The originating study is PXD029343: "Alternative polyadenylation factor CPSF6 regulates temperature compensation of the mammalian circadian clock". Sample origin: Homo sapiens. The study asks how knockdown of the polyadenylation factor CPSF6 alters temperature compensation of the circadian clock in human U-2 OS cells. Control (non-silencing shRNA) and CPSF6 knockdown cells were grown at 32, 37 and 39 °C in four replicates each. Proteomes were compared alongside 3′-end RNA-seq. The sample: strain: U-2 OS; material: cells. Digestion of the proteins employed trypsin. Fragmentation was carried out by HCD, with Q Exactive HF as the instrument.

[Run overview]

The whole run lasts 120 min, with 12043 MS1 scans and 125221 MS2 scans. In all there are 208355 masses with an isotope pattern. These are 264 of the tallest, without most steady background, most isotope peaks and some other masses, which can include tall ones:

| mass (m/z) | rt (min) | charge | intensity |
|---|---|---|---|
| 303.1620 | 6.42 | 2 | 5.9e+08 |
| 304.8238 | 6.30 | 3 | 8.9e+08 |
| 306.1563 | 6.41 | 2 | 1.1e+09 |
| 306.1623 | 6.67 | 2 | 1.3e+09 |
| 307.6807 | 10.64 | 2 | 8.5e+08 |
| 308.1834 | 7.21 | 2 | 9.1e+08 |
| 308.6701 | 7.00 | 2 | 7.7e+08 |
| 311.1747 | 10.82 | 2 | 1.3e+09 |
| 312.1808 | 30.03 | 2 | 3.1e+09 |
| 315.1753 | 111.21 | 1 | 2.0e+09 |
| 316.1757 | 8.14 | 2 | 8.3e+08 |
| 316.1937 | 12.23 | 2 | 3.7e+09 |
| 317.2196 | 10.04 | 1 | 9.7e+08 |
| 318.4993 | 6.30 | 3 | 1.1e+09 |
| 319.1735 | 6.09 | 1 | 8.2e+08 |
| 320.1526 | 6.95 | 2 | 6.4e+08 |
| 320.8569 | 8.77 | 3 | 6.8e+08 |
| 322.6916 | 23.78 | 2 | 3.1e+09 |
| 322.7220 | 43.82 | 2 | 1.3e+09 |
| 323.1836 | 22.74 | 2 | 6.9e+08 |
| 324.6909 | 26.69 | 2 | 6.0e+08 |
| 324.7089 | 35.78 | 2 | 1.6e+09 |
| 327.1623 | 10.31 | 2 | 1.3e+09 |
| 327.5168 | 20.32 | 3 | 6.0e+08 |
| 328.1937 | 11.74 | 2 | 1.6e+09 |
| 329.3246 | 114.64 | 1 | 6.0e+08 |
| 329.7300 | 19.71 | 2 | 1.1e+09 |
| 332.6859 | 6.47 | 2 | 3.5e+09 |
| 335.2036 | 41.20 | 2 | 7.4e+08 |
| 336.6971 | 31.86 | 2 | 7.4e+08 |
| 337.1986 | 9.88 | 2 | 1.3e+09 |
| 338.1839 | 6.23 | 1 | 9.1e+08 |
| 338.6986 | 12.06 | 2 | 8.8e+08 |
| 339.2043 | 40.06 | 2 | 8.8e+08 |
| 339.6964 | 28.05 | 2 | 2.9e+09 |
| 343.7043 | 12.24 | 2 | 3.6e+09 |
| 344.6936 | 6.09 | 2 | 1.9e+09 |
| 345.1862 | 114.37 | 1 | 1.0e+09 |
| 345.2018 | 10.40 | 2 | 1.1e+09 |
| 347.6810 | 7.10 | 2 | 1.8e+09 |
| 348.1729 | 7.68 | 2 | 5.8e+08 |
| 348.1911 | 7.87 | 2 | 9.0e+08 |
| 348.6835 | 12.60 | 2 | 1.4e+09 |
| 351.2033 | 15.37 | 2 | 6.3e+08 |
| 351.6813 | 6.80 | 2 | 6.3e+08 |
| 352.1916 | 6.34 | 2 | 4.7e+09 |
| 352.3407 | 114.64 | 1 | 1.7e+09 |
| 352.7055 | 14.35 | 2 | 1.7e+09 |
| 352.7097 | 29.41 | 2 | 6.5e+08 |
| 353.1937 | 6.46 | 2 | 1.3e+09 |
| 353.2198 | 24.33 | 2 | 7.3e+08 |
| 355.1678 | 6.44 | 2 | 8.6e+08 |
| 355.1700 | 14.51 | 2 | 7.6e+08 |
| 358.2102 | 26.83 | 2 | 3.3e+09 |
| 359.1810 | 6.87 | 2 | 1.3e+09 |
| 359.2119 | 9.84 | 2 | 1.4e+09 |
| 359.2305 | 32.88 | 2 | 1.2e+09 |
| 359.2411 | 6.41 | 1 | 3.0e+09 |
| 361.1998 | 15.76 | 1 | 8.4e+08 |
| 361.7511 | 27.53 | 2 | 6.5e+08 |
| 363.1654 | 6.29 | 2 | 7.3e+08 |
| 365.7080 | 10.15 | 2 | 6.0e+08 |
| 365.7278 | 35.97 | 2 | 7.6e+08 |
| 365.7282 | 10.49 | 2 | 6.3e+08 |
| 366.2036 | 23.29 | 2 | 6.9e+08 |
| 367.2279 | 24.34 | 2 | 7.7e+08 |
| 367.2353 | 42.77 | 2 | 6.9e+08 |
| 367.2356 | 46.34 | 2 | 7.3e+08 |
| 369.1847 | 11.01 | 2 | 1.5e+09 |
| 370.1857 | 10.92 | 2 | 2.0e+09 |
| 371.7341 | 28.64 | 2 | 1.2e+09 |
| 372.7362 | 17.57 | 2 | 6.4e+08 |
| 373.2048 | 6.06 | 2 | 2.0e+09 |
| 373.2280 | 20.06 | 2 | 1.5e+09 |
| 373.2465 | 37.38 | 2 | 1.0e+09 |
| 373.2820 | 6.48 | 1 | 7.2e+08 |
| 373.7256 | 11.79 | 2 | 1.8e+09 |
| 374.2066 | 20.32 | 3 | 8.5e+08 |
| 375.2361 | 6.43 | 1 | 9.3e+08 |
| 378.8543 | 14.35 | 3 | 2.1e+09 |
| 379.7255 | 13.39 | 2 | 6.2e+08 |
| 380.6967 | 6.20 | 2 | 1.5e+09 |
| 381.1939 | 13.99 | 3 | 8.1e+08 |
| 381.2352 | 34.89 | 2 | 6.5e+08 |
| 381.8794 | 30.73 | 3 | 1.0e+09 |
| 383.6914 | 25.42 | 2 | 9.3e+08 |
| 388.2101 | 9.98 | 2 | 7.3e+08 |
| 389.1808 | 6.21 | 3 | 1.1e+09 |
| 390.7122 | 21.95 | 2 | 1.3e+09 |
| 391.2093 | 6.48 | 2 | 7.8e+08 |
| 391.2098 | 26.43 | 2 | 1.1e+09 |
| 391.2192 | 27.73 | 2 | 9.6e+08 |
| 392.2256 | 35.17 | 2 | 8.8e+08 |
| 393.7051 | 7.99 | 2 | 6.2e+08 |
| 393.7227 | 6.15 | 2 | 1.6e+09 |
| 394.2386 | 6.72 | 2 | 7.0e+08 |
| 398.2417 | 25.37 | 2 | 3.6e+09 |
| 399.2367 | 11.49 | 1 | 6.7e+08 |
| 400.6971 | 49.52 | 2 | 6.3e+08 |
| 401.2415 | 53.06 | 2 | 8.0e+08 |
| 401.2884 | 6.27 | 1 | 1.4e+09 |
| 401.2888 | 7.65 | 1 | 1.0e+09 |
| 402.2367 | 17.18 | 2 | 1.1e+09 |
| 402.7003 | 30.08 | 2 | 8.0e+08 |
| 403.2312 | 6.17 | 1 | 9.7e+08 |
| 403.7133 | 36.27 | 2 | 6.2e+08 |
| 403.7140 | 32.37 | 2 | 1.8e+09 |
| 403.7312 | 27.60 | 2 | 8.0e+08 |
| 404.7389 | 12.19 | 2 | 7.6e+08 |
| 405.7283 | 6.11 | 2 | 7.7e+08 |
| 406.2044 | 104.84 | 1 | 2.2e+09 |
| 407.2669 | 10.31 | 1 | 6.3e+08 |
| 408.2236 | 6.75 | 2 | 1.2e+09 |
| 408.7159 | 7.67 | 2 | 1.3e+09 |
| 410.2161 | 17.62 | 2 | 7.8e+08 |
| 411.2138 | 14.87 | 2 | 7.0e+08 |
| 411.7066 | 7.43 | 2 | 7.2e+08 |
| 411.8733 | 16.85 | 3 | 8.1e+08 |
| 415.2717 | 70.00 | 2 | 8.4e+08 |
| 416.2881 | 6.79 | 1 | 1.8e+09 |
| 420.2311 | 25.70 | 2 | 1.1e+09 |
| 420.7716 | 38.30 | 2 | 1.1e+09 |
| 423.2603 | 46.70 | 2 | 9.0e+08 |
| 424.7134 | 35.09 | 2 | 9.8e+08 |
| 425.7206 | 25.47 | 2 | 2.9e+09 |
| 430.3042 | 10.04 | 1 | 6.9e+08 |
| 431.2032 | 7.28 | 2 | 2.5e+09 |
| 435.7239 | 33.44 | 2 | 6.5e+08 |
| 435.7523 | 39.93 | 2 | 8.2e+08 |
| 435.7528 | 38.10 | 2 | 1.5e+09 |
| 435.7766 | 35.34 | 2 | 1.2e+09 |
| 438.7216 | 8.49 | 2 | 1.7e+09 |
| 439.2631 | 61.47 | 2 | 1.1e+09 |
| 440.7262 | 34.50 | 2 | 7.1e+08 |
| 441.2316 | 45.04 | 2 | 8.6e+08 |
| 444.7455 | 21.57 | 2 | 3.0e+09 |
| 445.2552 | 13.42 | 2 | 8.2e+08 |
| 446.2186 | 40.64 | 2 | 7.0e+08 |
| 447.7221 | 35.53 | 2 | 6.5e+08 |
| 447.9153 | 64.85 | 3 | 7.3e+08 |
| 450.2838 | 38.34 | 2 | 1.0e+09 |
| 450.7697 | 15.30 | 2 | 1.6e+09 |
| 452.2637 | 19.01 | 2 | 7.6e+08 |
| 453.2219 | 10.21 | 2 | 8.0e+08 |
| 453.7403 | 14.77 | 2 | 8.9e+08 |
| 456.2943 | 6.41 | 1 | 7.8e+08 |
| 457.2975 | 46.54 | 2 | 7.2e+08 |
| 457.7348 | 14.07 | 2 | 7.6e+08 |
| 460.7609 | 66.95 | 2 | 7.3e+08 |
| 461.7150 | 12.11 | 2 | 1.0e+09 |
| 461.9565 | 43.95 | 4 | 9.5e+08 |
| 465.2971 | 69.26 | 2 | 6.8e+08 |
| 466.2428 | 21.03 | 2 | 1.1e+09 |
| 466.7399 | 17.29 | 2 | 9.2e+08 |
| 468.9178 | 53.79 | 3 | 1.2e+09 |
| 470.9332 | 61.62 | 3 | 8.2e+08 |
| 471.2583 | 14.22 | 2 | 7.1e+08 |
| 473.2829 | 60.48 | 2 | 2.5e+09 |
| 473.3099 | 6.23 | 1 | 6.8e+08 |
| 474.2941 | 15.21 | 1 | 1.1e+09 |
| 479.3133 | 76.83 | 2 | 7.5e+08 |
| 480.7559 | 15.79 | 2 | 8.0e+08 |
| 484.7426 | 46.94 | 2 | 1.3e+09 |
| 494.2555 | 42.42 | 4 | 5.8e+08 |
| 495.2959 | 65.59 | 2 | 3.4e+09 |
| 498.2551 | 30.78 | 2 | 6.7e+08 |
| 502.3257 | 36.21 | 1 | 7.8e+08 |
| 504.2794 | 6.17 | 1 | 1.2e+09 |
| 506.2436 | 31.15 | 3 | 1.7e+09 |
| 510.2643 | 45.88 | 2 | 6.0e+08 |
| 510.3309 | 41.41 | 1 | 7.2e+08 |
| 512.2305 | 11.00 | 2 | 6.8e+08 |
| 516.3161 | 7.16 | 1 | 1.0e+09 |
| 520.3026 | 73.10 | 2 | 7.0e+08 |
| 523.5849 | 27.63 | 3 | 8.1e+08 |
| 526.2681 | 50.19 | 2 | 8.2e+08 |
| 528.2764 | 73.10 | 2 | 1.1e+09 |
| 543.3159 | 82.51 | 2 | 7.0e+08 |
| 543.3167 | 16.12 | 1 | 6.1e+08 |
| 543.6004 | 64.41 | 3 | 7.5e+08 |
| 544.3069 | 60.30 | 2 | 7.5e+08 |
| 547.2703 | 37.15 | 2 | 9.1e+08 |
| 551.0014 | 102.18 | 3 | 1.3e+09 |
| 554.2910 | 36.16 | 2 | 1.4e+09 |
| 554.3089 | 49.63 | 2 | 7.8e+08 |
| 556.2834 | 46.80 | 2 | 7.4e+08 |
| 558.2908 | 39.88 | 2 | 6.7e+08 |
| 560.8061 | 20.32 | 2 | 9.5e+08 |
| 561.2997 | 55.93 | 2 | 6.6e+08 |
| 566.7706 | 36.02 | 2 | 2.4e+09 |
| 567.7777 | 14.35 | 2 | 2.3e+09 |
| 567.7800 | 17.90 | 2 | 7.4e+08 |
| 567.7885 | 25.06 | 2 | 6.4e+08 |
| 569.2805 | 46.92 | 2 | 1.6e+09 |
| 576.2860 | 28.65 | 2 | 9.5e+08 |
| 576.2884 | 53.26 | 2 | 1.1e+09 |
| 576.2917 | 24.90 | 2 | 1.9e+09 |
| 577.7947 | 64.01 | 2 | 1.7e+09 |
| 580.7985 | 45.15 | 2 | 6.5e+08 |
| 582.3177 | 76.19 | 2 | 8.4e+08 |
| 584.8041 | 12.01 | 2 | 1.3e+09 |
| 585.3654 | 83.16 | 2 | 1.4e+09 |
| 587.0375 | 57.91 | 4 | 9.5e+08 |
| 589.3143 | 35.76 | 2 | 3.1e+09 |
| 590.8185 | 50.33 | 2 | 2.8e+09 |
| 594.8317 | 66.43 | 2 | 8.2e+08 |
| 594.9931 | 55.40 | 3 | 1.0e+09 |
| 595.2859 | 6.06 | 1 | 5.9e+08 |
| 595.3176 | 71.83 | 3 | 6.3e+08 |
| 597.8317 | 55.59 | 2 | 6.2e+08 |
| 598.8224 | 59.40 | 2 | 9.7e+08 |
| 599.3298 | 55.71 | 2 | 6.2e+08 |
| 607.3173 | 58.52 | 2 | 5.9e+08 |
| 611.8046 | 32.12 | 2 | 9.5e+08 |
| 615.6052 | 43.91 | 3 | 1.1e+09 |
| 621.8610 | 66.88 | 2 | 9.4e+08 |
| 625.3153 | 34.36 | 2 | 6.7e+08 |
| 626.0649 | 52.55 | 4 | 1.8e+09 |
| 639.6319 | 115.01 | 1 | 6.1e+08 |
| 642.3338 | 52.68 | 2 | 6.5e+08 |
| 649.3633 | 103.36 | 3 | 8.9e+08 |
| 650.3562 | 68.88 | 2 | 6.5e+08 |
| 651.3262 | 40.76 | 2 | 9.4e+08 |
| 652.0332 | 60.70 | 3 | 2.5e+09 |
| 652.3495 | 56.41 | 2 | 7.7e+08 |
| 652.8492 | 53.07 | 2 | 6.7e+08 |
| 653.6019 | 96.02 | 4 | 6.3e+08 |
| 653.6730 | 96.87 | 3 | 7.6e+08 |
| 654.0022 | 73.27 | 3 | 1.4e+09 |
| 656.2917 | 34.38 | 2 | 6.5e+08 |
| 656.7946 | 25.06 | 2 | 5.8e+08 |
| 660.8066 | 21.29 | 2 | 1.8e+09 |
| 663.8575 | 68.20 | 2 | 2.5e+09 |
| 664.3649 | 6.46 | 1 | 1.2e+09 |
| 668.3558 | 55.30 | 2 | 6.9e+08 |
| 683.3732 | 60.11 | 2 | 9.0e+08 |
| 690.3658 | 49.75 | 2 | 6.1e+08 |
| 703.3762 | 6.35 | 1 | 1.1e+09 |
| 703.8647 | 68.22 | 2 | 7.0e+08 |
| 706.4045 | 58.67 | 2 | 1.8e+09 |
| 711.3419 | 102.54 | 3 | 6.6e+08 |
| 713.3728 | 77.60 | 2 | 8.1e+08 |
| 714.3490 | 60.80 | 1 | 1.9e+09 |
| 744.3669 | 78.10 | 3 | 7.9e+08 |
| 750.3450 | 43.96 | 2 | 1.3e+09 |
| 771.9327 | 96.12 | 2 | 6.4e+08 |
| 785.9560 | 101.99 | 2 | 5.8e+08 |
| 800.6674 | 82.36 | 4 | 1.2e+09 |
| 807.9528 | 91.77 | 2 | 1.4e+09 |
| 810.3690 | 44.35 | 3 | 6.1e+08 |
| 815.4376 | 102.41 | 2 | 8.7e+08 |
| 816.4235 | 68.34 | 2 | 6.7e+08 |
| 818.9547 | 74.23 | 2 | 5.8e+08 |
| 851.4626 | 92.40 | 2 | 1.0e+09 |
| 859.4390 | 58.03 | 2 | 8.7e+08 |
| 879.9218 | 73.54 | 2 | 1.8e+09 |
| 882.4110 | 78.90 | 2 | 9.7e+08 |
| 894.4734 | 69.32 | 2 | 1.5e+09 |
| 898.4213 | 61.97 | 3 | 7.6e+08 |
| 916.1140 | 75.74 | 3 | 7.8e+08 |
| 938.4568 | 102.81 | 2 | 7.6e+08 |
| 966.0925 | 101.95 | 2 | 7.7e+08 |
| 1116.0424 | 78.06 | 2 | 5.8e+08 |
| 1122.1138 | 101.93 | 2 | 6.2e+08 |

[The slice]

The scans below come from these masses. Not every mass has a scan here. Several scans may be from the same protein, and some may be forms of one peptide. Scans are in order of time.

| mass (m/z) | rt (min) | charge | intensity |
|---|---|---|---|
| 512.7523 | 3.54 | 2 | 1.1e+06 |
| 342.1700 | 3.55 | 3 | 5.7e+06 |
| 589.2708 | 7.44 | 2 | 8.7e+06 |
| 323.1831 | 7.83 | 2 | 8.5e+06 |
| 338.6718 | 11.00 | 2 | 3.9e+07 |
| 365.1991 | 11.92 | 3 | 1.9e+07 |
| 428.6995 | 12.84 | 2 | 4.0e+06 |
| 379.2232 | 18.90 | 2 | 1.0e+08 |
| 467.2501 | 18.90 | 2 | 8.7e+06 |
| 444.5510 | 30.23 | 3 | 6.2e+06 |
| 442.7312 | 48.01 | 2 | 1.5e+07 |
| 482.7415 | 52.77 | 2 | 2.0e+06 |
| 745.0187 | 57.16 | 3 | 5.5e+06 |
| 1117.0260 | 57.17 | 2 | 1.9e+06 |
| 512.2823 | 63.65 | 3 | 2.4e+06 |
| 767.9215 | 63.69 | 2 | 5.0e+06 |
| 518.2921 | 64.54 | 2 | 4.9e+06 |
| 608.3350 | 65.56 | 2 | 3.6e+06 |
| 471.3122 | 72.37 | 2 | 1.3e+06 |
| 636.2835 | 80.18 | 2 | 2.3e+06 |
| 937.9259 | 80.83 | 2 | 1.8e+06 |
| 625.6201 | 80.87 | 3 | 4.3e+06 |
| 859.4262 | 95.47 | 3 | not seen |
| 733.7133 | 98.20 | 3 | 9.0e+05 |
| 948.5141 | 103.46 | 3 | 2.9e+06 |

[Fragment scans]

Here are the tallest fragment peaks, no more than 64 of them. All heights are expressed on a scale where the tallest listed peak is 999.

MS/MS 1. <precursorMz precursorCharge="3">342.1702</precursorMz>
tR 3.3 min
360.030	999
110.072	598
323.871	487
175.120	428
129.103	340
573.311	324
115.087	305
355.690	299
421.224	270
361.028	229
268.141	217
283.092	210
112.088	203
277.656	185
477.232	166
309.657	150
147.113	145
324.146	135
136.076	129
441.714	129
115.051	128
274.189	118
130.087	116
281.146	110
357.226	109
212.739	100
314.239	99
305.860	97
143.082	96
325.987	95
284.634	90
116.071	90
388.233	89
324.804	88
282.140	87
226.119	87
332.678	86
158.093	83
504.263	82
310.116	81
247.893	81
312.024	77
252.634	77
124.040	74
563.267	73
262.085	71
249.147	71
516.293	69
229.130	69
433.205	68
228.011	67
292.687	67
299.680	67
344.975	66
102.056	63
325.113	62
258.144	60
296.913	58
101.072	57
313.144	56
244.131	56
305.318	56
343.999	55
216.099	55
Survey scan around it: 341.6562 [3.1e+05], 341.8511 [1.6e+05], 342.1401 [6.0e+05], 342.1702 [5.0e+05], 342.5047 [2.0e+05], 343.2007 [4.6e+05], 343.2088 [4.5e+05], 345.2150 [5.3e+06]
Peptide call: AAGDHGQAAAR (prob. 99%)
From: Testis-specific Y-encoded-like protein 5 (TSPYL5, Q86VY4)
Ion assignments:
y1: 175.120
y4: 388.233
y5: 516.293
y6: 573.311
y7^2: 355.690
y9^2: 441.714
y10^2: 477.232
b2: 143.082
y1-17: 158.093
y2-17: 229.130
y9-17^2: 433.205
a2: 115.087
internal GDH: 310.116
Imm-Q: 101.072
Imm-H: 110.072
Imm-R-17: 112.088

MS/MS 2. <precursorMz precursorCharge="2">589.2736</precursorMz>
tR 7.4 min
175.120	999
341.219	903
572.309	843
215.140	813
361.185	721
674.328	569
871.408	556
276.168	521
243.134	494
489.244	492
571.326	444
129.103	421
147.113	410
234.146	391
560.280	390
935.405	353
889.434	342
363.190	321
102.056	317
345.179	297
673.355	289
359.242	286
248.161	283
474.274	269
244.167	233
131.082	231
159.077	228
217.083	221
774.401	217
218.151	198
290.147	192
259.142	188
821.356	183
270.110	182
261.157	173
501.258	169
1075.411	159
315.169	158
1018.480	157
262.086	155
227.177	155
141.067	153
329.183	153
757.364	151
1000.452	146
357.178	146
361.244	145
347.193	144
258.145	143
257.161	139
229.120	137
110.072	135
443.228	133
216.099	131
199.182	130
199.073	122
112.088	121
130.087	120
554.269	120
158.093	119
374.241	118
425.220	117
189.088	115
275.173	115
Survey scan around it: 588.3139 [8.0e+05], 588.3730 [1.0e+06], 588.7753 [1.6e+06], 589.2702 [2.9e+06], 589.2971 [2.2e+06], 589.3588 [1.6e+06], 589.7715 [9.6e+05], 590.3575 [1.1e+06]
Peptide call: LENM[Oxidation]NAQADR (prob. 99%)
From: Testis-specific Y-encoded-like protein 5 (TSPYL5, Q86VY4)
Ion assignments:
y1: 175.120
y2: 290.147
y3: 361.185
y4: 489.244
y5: 560.280
y6: 674.328
y7: 821.356
y8: 935.405
b2: 243.134
b3: 357.178
y1-17: 158.093
y7-64: 757.364
y8-64: 871.408
y9-64: 1000.452
a2: 215.140
a3: 329.183
Imm-E: 102.056
Imm-R-17: 112.088

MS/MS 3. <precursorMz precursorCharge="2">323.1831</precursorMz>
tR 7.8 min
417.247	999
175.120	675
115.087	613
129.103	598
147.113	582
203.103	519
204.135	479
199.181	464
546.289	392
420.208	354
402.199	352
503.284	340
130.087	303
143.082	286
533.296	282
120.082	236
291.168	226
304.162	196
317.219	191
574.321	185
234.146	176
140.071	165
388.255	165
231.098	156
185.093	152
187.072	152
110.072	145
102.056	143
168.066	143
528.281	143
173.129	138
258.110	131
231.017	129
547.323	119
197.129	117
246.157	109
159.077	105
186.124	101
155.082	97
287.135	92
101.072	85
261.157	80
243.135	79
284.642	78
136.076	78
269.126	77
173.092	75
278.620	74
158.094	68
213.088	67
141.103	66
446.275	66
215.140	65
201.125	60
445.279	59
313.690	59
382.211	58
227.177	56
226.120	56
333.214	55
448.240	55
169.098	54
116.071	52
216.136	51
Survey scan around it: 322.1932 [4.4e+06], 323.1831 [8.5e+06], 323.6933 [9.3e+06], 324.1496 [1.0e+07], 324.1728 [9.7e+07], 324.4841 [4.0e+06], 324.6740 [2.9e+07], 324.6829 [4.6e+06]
Peptide call: AADALGK (prob. 99%)
From: Stalled ribosome sensor GCN1 (GCN1, Q92616)
Ion assignments:
y1: 147.113
y2: 204.135
y3: 317.219
y4: 388.255
y5: 503.284
y6: 574.321
b2: 143.082
b3: 258.110
y1-18: 129.103
y1-17: 130.087
y2-18: 186.124
a2: 115.087

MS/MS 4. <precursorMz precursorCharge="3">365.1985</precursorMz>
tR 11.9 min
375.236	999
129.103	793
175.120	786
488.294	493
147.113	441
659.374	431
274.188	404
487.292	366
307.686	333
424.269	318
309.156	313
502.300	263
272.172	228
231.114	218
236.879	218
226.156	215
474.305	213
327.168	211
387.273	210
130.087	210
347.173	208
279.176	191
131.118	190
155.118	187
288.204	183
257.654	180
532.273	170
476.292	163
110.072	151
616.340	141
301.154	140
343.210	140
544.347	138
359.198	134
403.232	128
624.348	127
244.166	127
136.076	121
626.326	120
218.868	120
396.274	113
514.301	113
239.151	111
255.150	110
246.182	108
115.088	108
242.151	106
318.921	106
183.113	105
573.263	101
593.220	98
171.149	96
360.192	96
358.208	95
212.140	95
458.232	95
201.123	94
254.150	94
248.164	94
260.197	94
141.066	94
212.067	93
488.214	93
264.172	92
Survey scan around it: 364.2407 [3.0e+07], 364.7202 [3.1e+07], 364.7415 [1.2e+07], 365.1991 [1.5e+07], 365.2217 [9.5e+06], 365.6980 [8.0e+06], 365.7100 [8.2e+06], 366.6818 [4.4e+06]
Peptide call: VRPAPDDAPR (prob. 99%)
From: Testis-specific Y-encoded-like protein 5 (TSPYL5, Q86VY4)
Ion assignments:
y1: 175.120
y2: 272.172
y3: 343.210
y4: 458.232
y5: 573.263
b4: 424.269
y2-17: 255.150
b2-17: 239.151
a4: 396.274
precursor-18^3: 359.198

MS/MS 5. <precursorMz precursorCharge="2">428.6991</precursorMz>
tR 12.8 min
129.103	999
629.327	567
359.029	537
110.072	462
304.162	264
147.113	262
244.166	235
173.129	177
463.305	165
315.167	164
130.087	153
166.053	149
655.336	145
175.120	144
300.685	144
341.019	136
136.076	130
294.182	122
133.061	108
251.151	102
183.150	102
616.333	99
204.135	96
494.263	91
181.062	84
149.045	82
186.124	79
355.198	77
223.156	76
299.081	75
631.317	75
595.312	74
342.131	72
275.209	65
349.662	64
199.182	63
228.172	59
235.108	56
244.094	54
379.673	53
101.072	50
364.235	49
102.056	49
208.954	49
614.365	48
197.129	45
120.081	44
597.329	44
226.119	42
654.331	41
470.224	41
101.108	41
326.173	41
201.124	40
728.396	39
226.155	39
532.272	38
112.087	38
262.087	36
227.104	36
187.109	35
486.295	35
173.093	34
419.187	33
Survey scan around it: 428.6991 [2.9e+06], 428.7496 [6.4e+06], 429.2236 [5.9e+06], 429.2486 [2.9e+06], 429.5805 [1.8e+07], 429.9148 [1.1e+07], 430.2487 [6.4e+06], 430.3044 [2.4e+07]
Peptide call: NM[Oxidation]TAEFK (prob. 90%)
From: Ribosomal RNA processing protein 1 homolog B (RRP1B, Q14684)
Ion assignments:
y1: 147.113
y2: 294.182
y4: 494.263
y5: 595.312
b2: 262.087
y1-18: 129.103
y1-17: 130.087
Imm-K: 101.108
Imm-E: 102.056
Imm-F: 120.081

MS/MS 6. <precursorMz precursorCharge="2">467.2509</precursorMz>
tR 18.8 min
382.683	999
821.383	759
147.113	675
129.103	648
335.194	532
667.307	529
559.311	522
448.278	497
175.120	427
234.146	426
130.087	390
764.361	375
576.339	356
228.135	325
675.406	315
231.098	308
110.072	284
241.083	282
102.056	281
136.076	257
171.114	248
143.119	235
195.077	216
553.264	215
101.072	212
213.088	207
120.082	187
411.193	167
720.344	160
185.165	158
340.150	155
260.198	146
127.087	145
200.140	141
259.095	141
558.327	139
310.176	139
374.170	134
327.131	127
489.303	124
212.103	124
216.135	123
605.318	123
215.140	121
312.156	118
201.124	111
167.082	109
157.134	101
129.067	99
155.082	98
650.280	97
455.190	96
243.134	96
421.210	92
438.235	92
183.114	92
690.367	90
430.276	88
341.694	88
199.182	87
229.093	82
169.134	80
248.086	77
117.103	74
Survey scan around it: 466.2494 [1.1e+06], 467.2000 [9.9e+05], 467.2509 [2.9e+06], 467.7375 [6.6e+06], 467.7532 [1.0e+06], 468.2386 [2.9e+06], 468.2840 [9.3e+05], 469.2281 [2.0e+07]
Peptide call: EEVQLTSK (prob. 99%)
From: Stalled ribosome sensor GCN1 (GCN1, Q92616)
Ion assignments:
y1: 147.113
y2: 234.146
y3: 335.194
y4: 448.278
y5: 576.339
y6: 675.406
b2: 259.095
y1-18: 129.103
y1-17: 130.087
y2-18: 216.135
y5-18: 558.327
y5-17: 559.311
b2-18: 241.083
b3-18: 340.150
a1: 102.056
a2: 231.098
Imm-Q: 101.072
Probable second peptide in the scan: LGPNDQYK/2 at m/z 467.74, with b2 171.114, y2 310.176, y3 438.235, y4 553.264, y5 667.307, y6 764.361, y7 821.383

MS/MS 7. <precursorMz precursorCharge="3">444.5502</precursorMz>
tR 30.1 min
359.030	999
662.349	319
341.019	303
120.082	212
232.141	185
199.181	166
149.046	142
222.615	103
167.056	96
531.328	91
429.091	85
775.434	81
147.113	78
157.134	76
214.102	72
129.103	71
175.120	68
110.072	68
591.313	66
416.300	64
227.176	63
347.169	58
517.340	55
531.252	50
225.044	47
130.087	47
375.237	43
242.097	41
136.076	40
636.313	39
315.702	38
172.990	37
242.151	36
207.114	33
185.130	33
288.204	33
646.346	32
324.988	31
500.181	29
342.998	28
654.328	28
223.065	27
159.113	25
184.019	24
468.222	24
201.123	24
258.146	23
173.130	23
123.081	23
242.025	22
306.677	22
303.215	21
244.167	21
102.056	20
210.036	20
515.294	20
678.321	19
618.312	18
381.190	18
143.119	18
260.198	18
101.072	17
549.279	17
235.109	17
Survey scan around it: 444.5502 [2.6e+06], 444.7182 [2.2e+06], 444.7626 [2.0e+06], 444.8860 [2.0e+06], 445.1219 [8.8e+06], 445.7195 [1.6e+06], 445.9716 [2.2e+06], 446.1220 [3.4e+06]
Peptide call: GSVHSVSFSPDGR (prob. 99%)
From: Periodic tryptophan protein 2 homolog (PWP2, Q15269)
Ion assignments:
y1: 175.120
y2: 232.141
y3: 347.169
y4^2: 222.615
y5: 531.252
y6: 678.321
b4: 381.190
b5: 468.222
b7: 654.328
y4-17^2: 214.102
b6-18: 549.279
b7-18: 636.313
Imm-H: 110.072
Imm-F: 120.082

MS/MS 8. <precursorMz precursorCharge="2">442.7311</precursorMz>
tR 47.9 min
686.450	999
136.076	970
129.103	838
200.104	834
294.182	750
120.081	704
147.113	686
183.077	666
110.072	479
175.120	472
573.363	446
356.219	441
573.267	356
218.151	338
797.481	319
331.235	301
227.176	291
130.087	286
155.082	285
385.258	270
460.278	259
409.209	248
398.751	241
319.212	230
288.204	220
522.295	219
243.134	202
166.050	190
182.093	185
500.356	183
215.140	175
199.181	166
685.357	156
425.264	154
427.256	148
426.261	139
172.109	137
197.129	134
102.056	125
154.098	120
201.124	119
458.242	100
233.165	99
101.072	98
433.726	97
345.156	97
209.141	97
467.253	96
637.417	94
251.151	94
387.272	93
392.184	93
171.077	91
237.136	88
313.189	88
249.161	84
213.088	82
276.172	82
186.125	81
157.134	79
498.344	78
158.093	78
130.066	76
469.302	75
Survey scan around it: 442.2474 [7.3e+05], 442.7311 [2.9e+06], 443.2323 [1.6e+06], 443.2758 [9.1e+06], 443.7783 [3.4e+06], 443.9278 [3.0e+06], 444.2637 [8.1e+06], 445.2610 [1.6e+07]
Peptide call: QAYLDFK (prob. 99%)
From: DnaJ homolog subfamily C member 9 (DNAJC9, Q8WXX5)
Ion assignments:
y1: 147.113
y2: 294.182
y3: 409.209
y4: 522.295
y5: 685.357
b2: 200.104
y1-18: 129.103
y1-17: 130.087
y2-18: 276.172
y3-17: 392.184
b2-18: 182.093
b2-17: 183.077
b3-18: 345.156
b4-18: 458.242
b5-18: 573.267
a1: 101.072
a2: 172.109
precursor-18^2: 433.726
Imm-F: 120.081
Imm-Y: 136.076

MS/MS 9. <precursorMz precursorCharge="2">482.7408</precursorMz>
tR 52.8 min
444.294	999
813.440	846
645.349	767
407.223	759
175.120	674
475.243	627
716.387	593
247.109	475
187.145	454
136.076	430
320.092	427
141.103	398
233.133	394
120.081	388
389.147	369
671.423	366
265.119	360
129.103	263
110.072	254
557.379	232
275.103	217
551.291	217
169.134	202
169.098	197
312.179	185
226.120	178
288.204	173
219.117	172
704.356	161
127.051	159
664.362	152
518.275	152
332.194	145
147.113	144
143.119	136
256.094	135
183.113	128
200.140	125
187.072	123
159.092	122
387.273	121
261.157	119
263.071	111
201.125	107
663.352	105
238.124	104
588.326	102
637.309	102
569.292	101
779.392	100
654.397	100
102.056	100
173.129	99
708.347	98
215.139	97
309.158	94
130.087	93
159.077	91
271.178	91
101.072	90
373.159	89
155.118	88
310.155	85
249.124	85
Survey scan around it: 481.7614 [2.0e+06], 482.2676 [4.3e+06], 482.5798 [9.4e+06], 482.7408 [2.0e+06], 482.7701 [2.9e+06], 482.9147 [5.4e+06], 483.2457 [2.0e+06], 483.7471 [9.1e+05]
Peptide call: M[Oxidation]IWWANK (prob. 90%)
From: Stalled ribosome sensor GCN1 (GCN1, Q92616)
Ion assignments:
y1: 147.113
y2: 261.157
y3: 332.194
y4: 518.275
y5: 704.356
y1-18: 129.103
y1-17: 130.087
b4-64: 569.292
a2: 233.133
Imm-W: 159.092
Probable second peptide in the scan: GDM[Oxidation]VTLPAGIYHR/3 at m/z 482.58, with y1 175.120, y2 312.179, b3 320.092, y3 475.243, y4 588.326, y5 645.349, y6 716.387, y7 813.440

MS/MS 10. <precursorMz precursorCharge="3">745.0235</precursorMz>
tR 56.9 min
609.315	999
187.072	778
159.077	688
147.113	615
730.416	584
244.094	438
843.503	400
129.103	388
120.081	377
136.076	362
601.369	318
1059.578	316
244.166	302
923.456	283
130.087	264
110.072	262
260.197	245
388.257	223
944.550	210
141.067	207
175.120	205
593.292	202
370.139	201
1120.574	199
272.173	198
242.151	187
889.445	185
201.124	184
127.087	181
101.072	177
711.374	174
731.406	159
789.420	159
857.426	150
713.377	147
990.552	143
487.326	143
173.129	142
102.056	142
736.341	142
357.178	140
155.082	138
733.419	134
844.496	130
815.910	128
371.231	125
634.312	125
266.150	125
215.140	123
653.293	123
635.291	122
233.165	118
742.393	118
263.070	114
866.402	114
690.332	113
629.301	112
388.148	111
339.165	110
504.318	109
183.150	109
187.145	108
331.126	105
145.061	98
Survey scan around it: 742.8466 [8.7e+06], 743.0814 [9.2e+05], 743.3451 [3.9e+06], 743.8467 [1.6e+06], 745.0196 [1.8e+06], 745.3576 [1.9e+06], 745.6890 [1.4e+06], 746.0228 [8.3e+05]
Peptide call: DAGSGPPATEGSM[Oxidation]DTLENVQLK (prob. 90%)
From: Testis-specific Y-encoded-like protein 5 (TSPYL5, Q86VY4)
Ion assignments:
y1: 147.113
y2: 260.197
y3: 388.257
y4: 487.326
y4^2: 244.166
y5: 601.369
y6: 730.416
y7: 843.503
y8: 944.550
y9: 1059.578
y17^2: 923.456
b2: 187.072
b3: 244.094
b4: 331.126
b5: 388.148
b8: 653.293
y1-18: 129.103
y1-17: 130.087
y3-17: 371.231
y6-17: 713.377
b5-18: 370.139
a2: 159.077
internal GP-28: 127.087
internal GS: 145.061
internal GP: 155.082
internal TL-28: 187.145
internal TL: 215.140
internal QL: 242.151
internal M[Oxidation]D: 263.070
internal PPA: 266.150
internal SGPP: 339.165
internal LEN: 357.178
Imm-Q: 101.072
Imm-E: 102.056

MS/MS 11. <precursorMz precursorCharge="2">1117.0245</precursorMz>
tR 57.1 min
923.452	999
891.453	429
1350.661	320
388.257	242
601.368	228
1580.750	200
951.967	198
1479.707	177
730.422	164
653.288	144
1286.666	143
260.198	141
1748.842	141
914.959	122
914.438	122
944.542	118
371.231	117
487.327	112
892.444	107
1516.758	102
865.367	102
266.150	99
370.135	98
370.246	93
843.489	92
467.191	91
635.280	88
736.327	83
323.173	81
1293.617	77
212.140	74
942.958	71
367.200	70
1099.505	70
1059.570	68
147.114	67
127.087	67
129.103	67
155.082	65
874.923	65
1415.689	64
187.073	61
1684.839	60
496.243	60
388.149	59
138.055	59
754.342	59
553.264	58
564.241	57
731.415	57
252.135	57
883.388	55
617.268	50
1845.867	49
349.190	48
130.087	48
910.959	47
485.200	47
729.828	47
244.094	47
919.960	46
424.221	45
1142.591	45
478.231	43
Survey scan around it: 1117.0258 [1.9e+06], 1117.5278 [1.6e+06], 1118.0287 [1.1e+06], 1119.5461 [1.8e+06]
The same neutral mass as scan 10, in a different charge state and at about the same time. Shared peaks include scan 10's y3, y4, y5, y6, y7, y8, y9 and y17^2.
Peptide call: DAGSGPPATEGSM[Oxidation]DTLENVQLK (prob. 99%)
From: Testis-specific Y-encoded-like protein 5 (TSPYL5, Q86VY4)
Ion assignments:
y1: 147.114
y2: 260.198
y3: 388.257
y4: 487.327
y5: 601.368
y6: 730.422
y7: 843.489
y8: 944.542
y9: 1059.570
y12: 1350.661
y13: 1479.707
y14: 1580.750
y16: 1748.842
y16^2: 874.923
y17^2: 923.452
y18^2: 951.967
b2: 187.073
b3: 244.094
b5: 388.149
b6: 485.200
b8: 653.288
b9: 754.342
b10: 883.388
y1-18: 129.103
y1-17: 130.087
y3-18: 370.246
y3-17: 371.231
y12-64: 1286.666
y14-64: 1516.758
y16-64: 1684.839
y17-64^2: 891.453
y17-18^2: 914.438
y18-64^2: 919.960
y18-18^2: 942.958
b5-18: 370.135
b6-18: 467.191
b7-18: 564.241
b8-18: 635.280
b9-18: 736.327
b10-18: 865.367
internal GP-28: 127.087
internal GP: 155.082
internal GPP: 252.135
internal PPA: 266.150
internal GPPA: 323.173
internal PPAT: 367.200
internal PPATE: 496.243
internal PPATEG: 553.264

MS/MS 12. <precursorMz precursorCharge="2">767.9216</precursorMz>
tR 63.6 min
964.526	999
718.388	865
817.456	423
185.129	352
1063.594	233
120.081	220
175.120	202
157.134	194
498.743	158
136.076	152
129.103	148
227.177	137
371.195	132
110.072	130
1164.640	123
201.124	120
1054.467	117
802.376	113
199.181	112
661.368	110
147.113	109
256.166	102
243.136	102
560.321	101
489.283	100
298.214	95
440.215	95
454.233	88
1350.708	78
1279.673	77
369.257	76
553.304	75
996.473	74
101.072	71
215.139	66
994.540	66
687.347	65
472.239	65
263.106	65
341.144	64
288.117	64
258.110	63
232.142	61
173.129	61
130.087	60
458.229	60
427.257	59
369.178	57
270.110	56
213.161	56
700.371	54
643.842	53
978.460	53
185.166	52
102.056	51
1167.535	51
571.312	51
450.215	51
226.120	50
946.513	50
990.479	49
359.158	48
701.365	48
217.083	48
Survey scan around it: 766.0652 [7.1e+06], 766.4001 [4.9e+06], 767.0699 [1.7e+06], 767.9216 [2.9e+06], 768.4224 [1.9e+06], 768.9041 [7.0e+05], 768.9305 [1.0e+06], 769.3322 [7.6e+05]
Peptide call: LAADTVFVGTAGTVGR (prob. 99%)
From: Testis-specific Y-encoded-like protein 5 (TSPYL5, Q86VY4)
Ion assignments:
y1: 175.120
y2: 232.142
y5: 489.283
y6: 560.321
y7: 661.368
y10: 964.526
y11: 1063.594
y12: 1164.640
y13: 1279.673
y14: 1350.708
b2: 185.129
b3: 256.166
b4: 371.195
b5: 472.239
b6: 571.312
b7: 718.388
b8: 817.456
y8-17: 701.365
y10-18: 946.513
b5-18: 454.233
b6-18: 553.304
b7-18: 700.371
a2: 157.134
internal TV-28: 173.129
internal TV: 201.124
internal DT: 217.083
internal AAD: 258.110
internal AADT: 359.158
Imm-F: 120.081

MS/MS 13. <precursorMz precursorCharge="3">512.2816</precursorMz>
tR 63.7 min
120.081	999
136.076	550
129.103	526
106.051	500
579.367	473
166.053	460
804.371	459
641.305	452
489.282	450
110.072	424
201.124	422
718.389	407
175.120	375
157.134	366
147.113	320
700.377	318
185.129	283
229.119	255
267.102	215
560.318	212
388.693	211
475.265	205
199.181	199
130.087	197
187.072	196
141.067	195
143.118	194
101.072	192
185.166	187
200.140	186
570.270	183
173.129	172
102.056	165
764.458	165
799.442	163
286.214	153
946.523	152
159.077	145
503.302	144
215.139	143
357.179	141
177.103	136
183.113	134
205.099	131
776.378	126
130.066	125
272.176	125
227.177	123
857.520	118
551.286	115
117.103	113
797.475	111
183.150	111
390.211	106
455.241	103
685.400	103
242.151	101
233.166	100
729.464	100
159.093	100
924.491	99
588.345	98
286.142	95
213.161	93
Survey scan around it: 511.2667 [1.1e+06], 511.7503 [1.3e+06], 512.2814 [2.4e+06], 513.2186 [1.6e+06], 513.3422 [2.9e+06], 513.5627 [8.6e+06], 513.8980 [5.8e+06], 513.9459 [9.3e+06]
The same neutral mass as scan 12, at another charge and at about the same time. Shared peaks include scan 12's b2, b7, y1, y5 and y6.
Peptide call: LAADTVFVGTAGTVGR (prob. 85%); else anything else (prob. 15%)
From: Testis-specific Y-encoded-like protein 5 (TSPYL5, Q86VY4)
Ion assignments:
y1: 175.120
y5: 489.282
y6: 560.318
b2: 185.129
b7: 718.389
y10-18: 946.523
b7-18: 700.377
b8-18: 799.442
a2: 157.134
Imm-F: 120.081

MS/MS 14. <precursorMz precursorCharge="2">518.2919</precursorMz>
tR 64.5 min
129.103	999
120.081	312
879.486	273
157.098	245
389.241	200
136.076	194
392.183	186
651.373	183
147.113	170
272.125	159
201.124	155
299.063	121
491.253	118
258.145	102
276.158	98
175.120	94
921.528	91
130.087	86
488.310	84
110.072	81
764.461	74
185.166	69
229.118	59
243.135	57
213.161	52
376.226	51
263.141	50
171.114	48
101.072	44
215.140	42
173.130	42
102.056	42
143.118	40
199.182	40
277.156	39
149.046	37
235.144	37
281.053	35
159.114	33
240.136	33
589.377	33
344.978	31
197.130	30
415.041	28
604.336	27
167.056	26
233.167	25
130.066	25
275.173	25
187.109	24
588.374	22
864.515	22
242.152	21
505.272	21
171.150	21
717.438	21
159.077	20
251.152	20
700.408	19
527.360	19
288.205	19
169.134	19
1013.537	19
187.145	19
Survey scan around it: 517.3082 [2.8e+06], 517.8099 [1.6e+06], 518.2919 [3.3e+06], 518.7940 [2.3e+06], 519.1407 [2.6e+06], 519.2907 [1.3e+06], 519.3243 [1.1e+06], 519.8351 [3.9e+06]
Peptide call: GVDLYVLEK (prob. 99%)
From: EKC/KEOPS complex subunit TP53RK (TP53RK, Q96S44)
Ion assignments:
y1: 147.113
y2: 276.158
y3: 389.241
y4: 488.310
y5: 651.373
y6: 764.461
y7: 879.486
b2: 157.098
b3: 272.125
y1-17: 130.087
y2-18: 258.145
a2: 129.103
internal VL-28: 185.166
internal DL-28: 201.124
internal VL: 213.161
internal LE-28: 215.140
internal DL: 229.118
internal YV-28: 235.144
internal LE: 243.135
internal YV: 263.141
internal LY: 277.156
internal LYV: 376.226
internal DLY: 392.183
internal VDLY: 491.253
Imm-E: 102.056
Imm-Y: 136.076

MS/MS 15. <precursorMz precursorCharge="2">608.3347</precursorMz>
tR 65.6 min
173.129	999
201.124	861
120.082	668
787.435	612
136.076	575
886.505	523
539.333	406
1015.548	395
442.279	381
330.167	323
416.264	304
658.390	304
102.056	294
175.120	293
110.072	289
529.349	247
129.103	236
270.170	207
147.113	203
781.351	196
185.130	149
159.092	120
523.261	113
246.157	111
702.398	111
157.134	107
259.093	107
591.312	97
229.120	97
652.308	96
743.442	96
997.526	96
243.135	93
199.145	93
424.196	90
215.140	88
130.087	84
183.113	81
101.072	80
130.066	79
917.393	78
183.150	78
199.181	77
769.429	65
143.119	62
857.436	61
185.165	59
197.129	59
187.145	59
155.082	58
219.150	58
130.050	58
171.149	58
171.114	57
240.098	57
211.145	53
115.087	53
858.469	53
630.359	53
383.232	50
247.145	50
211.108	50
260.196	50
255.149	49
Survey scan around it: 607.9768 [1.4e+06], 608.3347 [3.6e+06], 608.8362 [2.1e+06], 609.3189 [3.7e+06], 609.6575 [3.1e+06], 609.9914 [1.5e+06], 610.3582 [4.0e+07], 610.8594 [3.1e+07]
Peptide call: SLEVEELGLAR (prob. 99%)
From: Testis-specific Y-encoded-like protein 5 (TSPYL5, Q86VY4)
Ion assignments:
y1: 175.120
y2: 246.157
y4: 416.264
y5: 529.349
y6: 658.390
y7: 787.435
y8: 886.505
y9: 1015.548
b2: 201.124
b3: 330.167
b8: 857.436
y7-18: 769.429
b2-18: 183.113
a2: 173.129
internal LG-28: 143.119
internal LA-28: 157.134
internal LG: 171.114
internal LA: 185.130
internal EV-18: 211.108
internal LE-28: 215.140
internal EV: 229.120
internal LE: 243.135
internal EE: 259.093
Imm-E: 102.056

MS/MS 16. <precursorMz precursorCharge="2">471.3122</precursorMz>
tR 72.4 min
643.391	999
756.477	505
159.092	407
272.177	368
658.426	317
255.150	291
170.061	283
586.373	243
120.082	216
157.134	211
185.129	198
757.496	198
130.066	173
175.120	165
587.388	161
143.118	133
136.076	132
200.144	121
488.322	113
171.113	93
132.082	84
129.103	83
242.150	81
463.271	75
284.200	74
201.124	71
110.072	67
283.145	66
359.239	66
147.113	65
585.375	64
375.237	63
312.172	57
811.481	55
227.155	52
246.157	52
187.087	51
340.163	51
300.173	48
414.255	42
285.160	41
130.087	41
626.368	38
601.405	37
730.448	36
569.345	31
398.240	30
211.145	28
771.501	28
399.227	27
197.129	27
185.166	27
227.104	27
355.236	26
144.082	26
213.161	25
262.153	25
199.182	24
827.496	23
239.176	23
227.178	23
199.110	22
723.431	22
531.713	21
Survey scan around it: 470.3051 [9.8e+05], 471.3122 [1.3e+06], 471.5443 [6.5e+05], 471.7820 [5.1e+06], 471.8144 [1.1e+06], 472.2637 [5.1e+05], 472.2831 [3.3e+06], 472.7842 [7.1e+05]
Peptide call: ALVAVLLSR (prob. 99%)
From: Stalled ribosome sensor GCN1 (GCN1, Q92616)
Ion assignments:
y1: 175.120
y2: 262.153
y3: 375.237
y4: 488.322
y5: 587.388
y6: 658.426
y7: 757.496
b2: 185.129
b3: 284.200
b4: 355.236
a2: 157.134

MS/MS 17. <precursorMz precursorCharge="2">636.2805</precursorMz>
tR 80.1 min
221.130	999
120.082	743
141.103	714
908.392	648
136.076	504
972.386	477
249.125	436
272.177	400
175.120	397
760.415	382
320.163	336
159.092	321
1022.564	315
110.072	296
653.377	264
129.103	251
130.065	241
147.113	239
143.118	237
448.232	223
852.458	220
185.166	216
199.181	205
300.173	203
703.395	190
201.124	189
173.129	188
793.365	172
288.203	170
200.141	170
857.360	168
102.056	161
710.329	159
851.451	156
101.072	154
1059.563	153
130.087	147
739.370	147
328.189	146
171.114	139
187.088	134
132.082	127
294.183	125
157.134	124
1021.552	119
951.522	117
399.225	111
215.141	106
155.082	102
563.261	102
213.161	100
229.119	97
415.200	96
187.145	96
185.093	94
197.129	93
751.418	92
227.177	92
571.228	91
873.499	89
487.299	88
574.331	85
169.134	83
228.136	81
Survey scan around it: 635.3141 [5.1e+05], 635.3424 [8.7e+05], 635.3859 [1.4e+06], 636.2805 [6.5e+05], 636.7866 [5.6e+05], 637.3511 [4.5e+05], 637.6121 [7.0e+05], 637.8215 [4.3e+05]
Peptide call: LWDM[Oxidation]FDSWR (prob. 99%)
From: Periodic tryptophan protein 2 homolog (PWP2, Q15269)
Ion assignments:
y1: 175.120
y3: 448.232
y4: 563.261
y5: 710.329
y6: 857.360
y7: 972.386
b2: 300.173
b3: 415.200
y6-64: 793.365
y7-64: 908.392
y8-17^2: 571.228
a2: 272.177
Imm-F: 120.082
Imm-W: 159.092

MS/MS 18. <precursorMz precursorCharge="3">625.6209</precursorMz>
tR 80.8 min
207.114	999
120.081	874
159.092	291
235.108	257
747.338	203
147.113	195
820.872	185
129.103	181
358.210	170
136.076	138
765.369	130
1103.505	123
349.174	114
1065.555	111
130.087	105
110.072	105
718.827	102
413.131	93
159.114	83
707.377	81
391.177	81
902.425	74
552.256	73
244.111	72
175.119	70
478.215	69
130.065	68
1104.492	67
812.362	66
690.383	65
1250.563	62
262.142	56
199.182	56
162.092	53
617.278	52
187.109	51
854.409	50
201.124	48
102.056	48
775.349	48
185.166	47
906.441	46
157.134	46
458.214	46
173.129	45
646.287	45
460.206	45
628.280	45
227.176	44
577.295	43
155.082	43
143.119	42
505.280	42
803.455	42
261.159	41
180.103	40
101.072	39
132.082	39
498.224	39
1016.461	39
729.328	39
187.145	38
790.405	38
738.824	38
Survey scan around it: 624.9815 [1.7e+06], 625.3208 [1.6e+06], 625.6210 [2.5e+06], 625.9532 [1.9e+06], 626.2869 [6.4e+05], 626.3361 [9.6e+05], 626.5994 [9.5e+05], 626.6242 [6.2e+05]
Peptide call: SFFGWFSNHSSIESDK (prob. 99%)
From: Testis-specific Y-encoded-like protein 5 (TSPYL5, Q86VY4)
Ion assignments:
y1: 147.113
y2: 262.142
y3: 349.174
y4: 478.215
y7: 765.369
y8: 902.425
y9: 1016.461
y10: 1103.505
y10^2: 552.256
y11: 1250.563
y12^2: 718.827
y13^2: 747.338
y14^2: 820.872
b2: 235.108
y1-18: 129.103
y1-17: 130.087
y4-18: 460.206
y11-17^2: 617.278
y13-17^2: 738.824
y14-17^2: 812.362
a2: 207.114
internal SI-28: 173.129
internal SI: 201.124
internal GW: 244.111
internal FGW: 391.177
Imm-E: 102.056
Imm-H: 110.072
Imm-F: 120.081
Imm-W: 159.092
Probable second peptide in the scan: SVDFLLDSSLR/2 at m/z 626.34, with y1 175.119, b2 187.109, y5 577.295, y6 690.383, b7 790.405, y9 1065.555

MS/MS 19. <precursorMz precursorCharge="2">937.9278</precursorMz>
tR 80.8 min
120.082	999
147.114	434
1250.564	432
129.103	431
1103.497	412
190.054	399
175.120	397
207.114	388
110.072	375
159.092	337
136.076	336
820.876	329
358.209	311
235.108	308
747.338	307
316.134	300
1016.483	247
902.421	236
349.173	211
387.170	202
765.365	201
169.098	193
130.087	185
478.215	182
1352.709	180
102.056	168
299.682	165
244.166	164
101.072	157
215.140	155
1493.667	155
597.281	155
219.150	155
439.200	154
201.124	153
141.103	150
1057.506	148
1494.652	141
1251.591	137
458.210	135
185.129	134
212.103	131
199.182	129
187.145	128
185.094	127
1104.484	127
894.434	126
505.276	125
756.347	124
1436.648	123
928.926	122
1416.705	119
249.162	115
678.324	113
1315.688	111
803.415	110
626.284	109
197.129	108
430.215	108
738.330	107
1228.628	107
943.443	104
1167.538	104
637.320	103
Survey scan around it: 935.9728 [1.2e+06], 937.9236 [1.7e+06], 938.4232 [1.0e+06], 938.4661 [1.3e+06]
The same neutral mass as scan 18, at another charge and at about the same time. Recurring here: scan 18's y3, y4, y7, y8, y10, y11, y13^2 and y14^2.
Peptide call: SFFGWFSNHSSIESDK (prob. 99%)
From: Testis-specific Y-encoded-like protein 5 (TSPYL5, Q86VY4)
Ion assignments:
y1: 147.114
y3: 349.173
y4: 478.215
y6: 678.324
y7: 765.365
y8: 902.421
y10: 1103.497
y11: 1250.564
y12: 1436.648
y13: 1493.667
y13^2: 747.338
y14^2: 820.876
b2: 235.108
b4: 439.200
y1-18: 129.103
y1-17: 130.087
y13-18^2: 738.330
a2: 207.114
precursor-18^2: 928.926
internal SI: 201.124
Imm-E: 102.056
Imm-H: 110.072
Imm-F: 120.082
Imm-W: 159.092

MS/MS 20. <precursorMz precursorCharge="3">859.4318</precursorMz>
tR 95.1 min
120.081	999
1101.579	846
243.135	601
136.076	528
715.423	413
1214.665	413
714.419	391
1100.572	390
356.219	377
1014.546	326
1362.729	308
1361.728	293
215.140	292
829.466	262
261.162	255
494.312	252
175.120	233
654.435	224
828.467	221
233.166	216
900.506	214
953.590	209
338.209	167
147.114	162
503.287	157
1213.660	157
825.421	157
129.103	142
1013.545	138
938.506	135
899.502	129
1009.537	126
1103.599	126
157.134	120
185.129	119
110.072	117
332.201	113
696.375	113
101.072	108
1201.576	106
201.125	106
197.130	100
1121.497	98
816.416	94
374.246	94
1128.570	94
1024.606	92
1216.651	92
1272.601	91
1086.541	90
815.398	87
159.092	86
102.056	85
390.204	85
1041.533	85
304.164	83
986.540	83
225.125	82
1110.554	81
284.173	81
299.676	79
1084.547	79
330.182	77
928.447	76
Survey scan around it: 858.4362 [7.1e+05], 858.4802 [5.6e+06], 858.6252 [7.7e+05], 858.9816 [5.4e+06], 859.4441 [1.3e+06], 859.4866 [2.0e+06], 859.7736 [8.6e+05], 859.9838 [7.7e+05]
Peptide call: FSLLSQHDISFYEALESDPLHK (prob. 90%)
From: 2',5'-phosphodiesterase 12 (PDE12, Q6L8Q7)
Ion assignments:
y1: 147.114
y2: 284.173
y4: 494.312
y6: 696.375
y7: 825.421
y8: 938.506
y9: 1009.537
b8: 928.447
b9: 1041.533
b10: 1128.570
y1-18: 129.103
y14-17^2: 816.416
b3-18: 330.182
b10-18: 1110.554
Imm-Q: 101.072
Imm-E: 102.056
Imm-H: 110.072
Imm-F: 120.081
Imm-Y: 136.076
Probable second peptide in the scan: ELLFLSNANPSLLER/2 at m/z 858.48, with y1 175.120, b2 243.135, y2 304.164, b3 356.219, b4 503.287, y6 714.419, y7 828.467, y8 899.502, y9 1013.545, y10 1100.572, y11 1213.660

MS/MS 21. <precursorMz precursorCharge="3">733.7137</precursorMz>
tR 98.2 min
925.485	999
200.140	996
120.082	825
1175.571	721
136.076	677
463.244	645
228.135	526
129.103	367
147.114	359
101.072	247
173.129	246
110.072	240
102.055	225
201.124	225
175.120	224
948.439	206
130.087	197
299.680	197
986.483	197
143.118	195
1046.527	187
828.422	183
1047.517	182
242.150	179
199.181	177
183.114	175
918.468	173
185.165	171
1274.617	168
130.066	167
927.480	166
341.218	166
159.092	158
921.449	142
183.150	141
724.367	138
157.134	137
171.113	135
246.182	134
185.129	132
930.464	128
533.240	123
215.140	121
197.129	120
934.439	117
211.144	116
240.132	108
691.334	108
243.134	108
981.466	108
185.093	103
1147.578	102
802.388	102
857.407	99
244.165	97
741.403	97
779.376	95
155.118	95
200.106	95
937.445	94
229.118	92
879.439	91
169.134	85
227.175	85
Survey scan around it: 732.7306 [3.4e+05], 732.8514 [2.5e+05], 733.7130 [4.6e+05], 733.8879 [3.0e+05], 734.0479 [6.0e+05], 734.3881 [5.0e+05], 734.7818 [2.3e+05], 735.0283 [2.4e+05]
Peptide call: NIIQQAIDAGEVPSYNAFVK and a sodium ion in place of a proton (+21.982 Da), position not fixed by the fragments (prob. 90%)
From: DnaJ homolog subfamily C member 9 (DNAJC9, Q8WXX5)
Ion assignments:
y1: 147.114
y2: 246.182
y3^2: 197.129
y6: 741.403
y7: 828.422
y8: 925.485
y8^2: 463.244
b2: 228.135
b3: 341.218
b8: 918.468
b10: 1046.527
b11: 1175.571
y1-18: 129.103
y1-17: 130.087
y6-17: 724.367
y16-17^2: 857.407
y17-17^2: 921.449
a2: 200.140
a11: 1147.578
internal AI-28: 157.134
internal PS: 185.093
internal AI: 185.129
internal II-28: 199.181
internal QA: 200.106
internal EV-28: 201.124
internal II: 227.175
internal EV: 229.118
internal IQ: 242.150
internal PSYNA: 533.240
Imm-Q: 101.072
Imm-E: 102.055
Imm-F: 120.082
Imm-Y: 136.076

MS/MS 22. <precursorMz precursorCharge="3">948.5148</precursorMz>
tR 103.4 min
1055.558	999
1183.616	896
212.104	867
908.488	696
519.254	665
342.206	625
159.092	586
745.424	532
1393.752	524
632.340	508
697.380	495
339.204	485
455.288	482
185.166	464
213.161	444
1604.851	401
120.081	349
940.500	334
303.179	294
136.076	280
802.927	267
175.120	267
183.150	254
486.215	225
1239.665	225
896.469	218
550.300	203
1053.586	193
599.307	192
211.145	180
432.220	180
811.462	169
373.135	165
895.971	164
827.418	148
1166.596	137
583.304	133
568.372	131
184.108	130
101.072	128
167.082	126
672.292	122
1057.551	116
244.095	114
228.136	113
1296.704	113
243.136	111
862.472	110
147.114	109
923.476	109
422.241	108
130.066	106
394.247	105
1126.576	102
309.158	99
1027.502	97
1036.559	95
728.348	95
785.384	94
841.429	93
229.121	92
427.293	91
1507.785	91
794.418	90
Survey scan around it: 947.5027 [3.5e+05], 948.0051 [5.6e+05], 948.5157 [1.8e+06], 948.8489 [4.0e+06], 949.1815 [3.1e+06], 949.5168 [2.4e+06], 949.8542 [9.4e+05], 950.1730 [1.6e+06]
Peptide call: IVEIINEELWPNPLQFYLLSEGAR (prob. 99%)
From: Testis-specific Y-encoded-like protein 5 (TSPYL5, Q86VY4)
Ion assignments:
y1: 175.120
y3: 303.179
y4: 432.220
y5: 519.254
y6: 632.340
y7: 745.424
y8: 908.488
y9: 1055.558
y10: 1183.616
y11: 1296.704
y12: 1393.752
y12^2: 697.380
y13: 1507.785
y14: 1604.851
y14^2: 802.927
y15^2: 895.971
b2: 213.161
b3: 342.206
b4: 455.288
b5: 568.372
b7: 811.462
b8: 940.500
b9: 1053.586
b10: 1239.665
y10-17: 1166.596
y10-18^2: 583.304
b8-17: 923.476
b9-17: 1036.559
a2: 185.166
a4: 427.293
internal PL-28: 183.150
internal PN-28: 184.108
internal PL: 211.145
internal PN: 212.104
internal IN: 228.136
internal VE: 229.121
internal EI: 243.136
internal NE: 244.095
internal PNP: 309.158
internal PLQ: 339.204
internal NEE: 373.135
internal PNPL: 422.241
internal PNPLQ: 550.300
Imm-Q: 101.072
Imm-F: 120.081
Imm-Y: 136.076
Imm-W: 159.092
y15^2 13C: 896.469

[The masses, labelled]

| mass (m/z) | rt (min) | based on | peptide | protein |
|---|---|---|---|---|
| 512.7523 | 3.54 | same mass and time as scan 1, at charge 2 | AAGDHGQAAAR | TSPYL5 |
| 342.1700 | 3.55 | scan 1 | AAGDHGQAAAR | TSPYL5 |
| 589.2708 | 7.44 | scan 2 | LENM[Oxidation]NAQADR | TSPYL5 |
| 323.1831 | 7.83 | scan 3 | AADALGK | GCN1 |
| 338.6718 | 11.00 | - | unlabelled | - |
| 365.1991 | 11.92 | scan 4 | VRPAPDDAPR | TSPYL5 |
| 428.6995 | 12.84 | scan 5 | NM[Oxidation]TAEFK | RRP1B |
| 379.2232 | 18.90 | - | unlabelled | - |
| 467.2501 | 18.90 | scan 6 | EEVQLTSK | GCN1 |
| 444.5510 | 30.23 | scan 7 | GSVHSVSFSPDGR | PWP2 |
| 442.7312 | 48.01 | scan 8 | QAYLDFK | DNAJC9 |
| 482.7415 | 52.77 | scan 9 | M[Oxidation]IWWANK | GCN1 |
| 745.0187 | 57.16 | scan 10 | DAGSGPPATEGSM[Oxidation]DTLENVQLK | TSPYL5 |
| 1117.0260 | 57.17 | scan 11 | DAGSGPPATEGSM[Oxidation]DTLENVQLK | TSPYL5 |
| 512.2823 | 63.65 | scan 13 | LAADTVFVGTAGTVGR | TSPYL5 |
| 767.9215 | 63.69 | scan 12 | LAADTVFVGTAGTVGR | TSPYL5 |
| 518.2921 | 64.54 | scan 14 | GVDLYVLEK | TP53RK |
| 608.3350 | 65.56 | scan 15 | SLEVEELGLAR | TSPYL5 |
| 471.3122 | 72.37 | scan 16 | ALVAVLLSR | GCN1 |
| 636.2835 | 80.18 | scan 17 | LWDM[Oxidation]FDSWR | PWP2 |
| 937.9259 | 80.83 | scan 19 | SFFGWFSNHSSIESDK | TSPYL5 |
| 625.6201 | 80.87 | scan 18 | SFFGWFSNHSSIESDK | TSPYL5 |
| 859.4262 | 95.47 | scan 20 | FSLLSQHDISFYEALESDPLHK | PDE12 |
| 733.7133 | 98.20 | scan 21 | NIIQQAIDAGEVPSYNAFVK with a sodium ion in place of a proton (+21.982 Da); the site is not settled | DNAJC9 |
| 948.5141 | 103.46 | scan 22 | IVEIINEELWPNPLQFYLLSEGAR | TSPYL5 |

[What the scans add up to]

- Scans 1, 2, 4, 10, 11, 12, 13, 15, 18, 19 and 22: 8 peptides of Testis-specific Y-encoded-like protein 5 (TSPYL5, Q86VY4). These scans cover residues 25-34, 93-103, 116-131, 190-221, 279-289 and 349-388 of its 417 residues.
- Scans 3, 6, 9 and 16: 4 peptides of Stalled ribosome sensor GCN1 (GCN1, Q92616). These scans cover residues 568-576, 822-829, 2367-2373 and 2573-2579 of its 2671 residues.
- Scans 7 and 17: 2 peptides of Periodic tryptophan protein 2 homolog (PWP2, Q15269). These scans cover residues 97-109 and 527-535 of its 919 residues.
- Scans 8 and 21: 2 peptides of DnaJ homolog subfamily C member 9 (DNAJC9, Q8WXX5). These scans cover residues 132-138 and 161-180 of its 260 residues.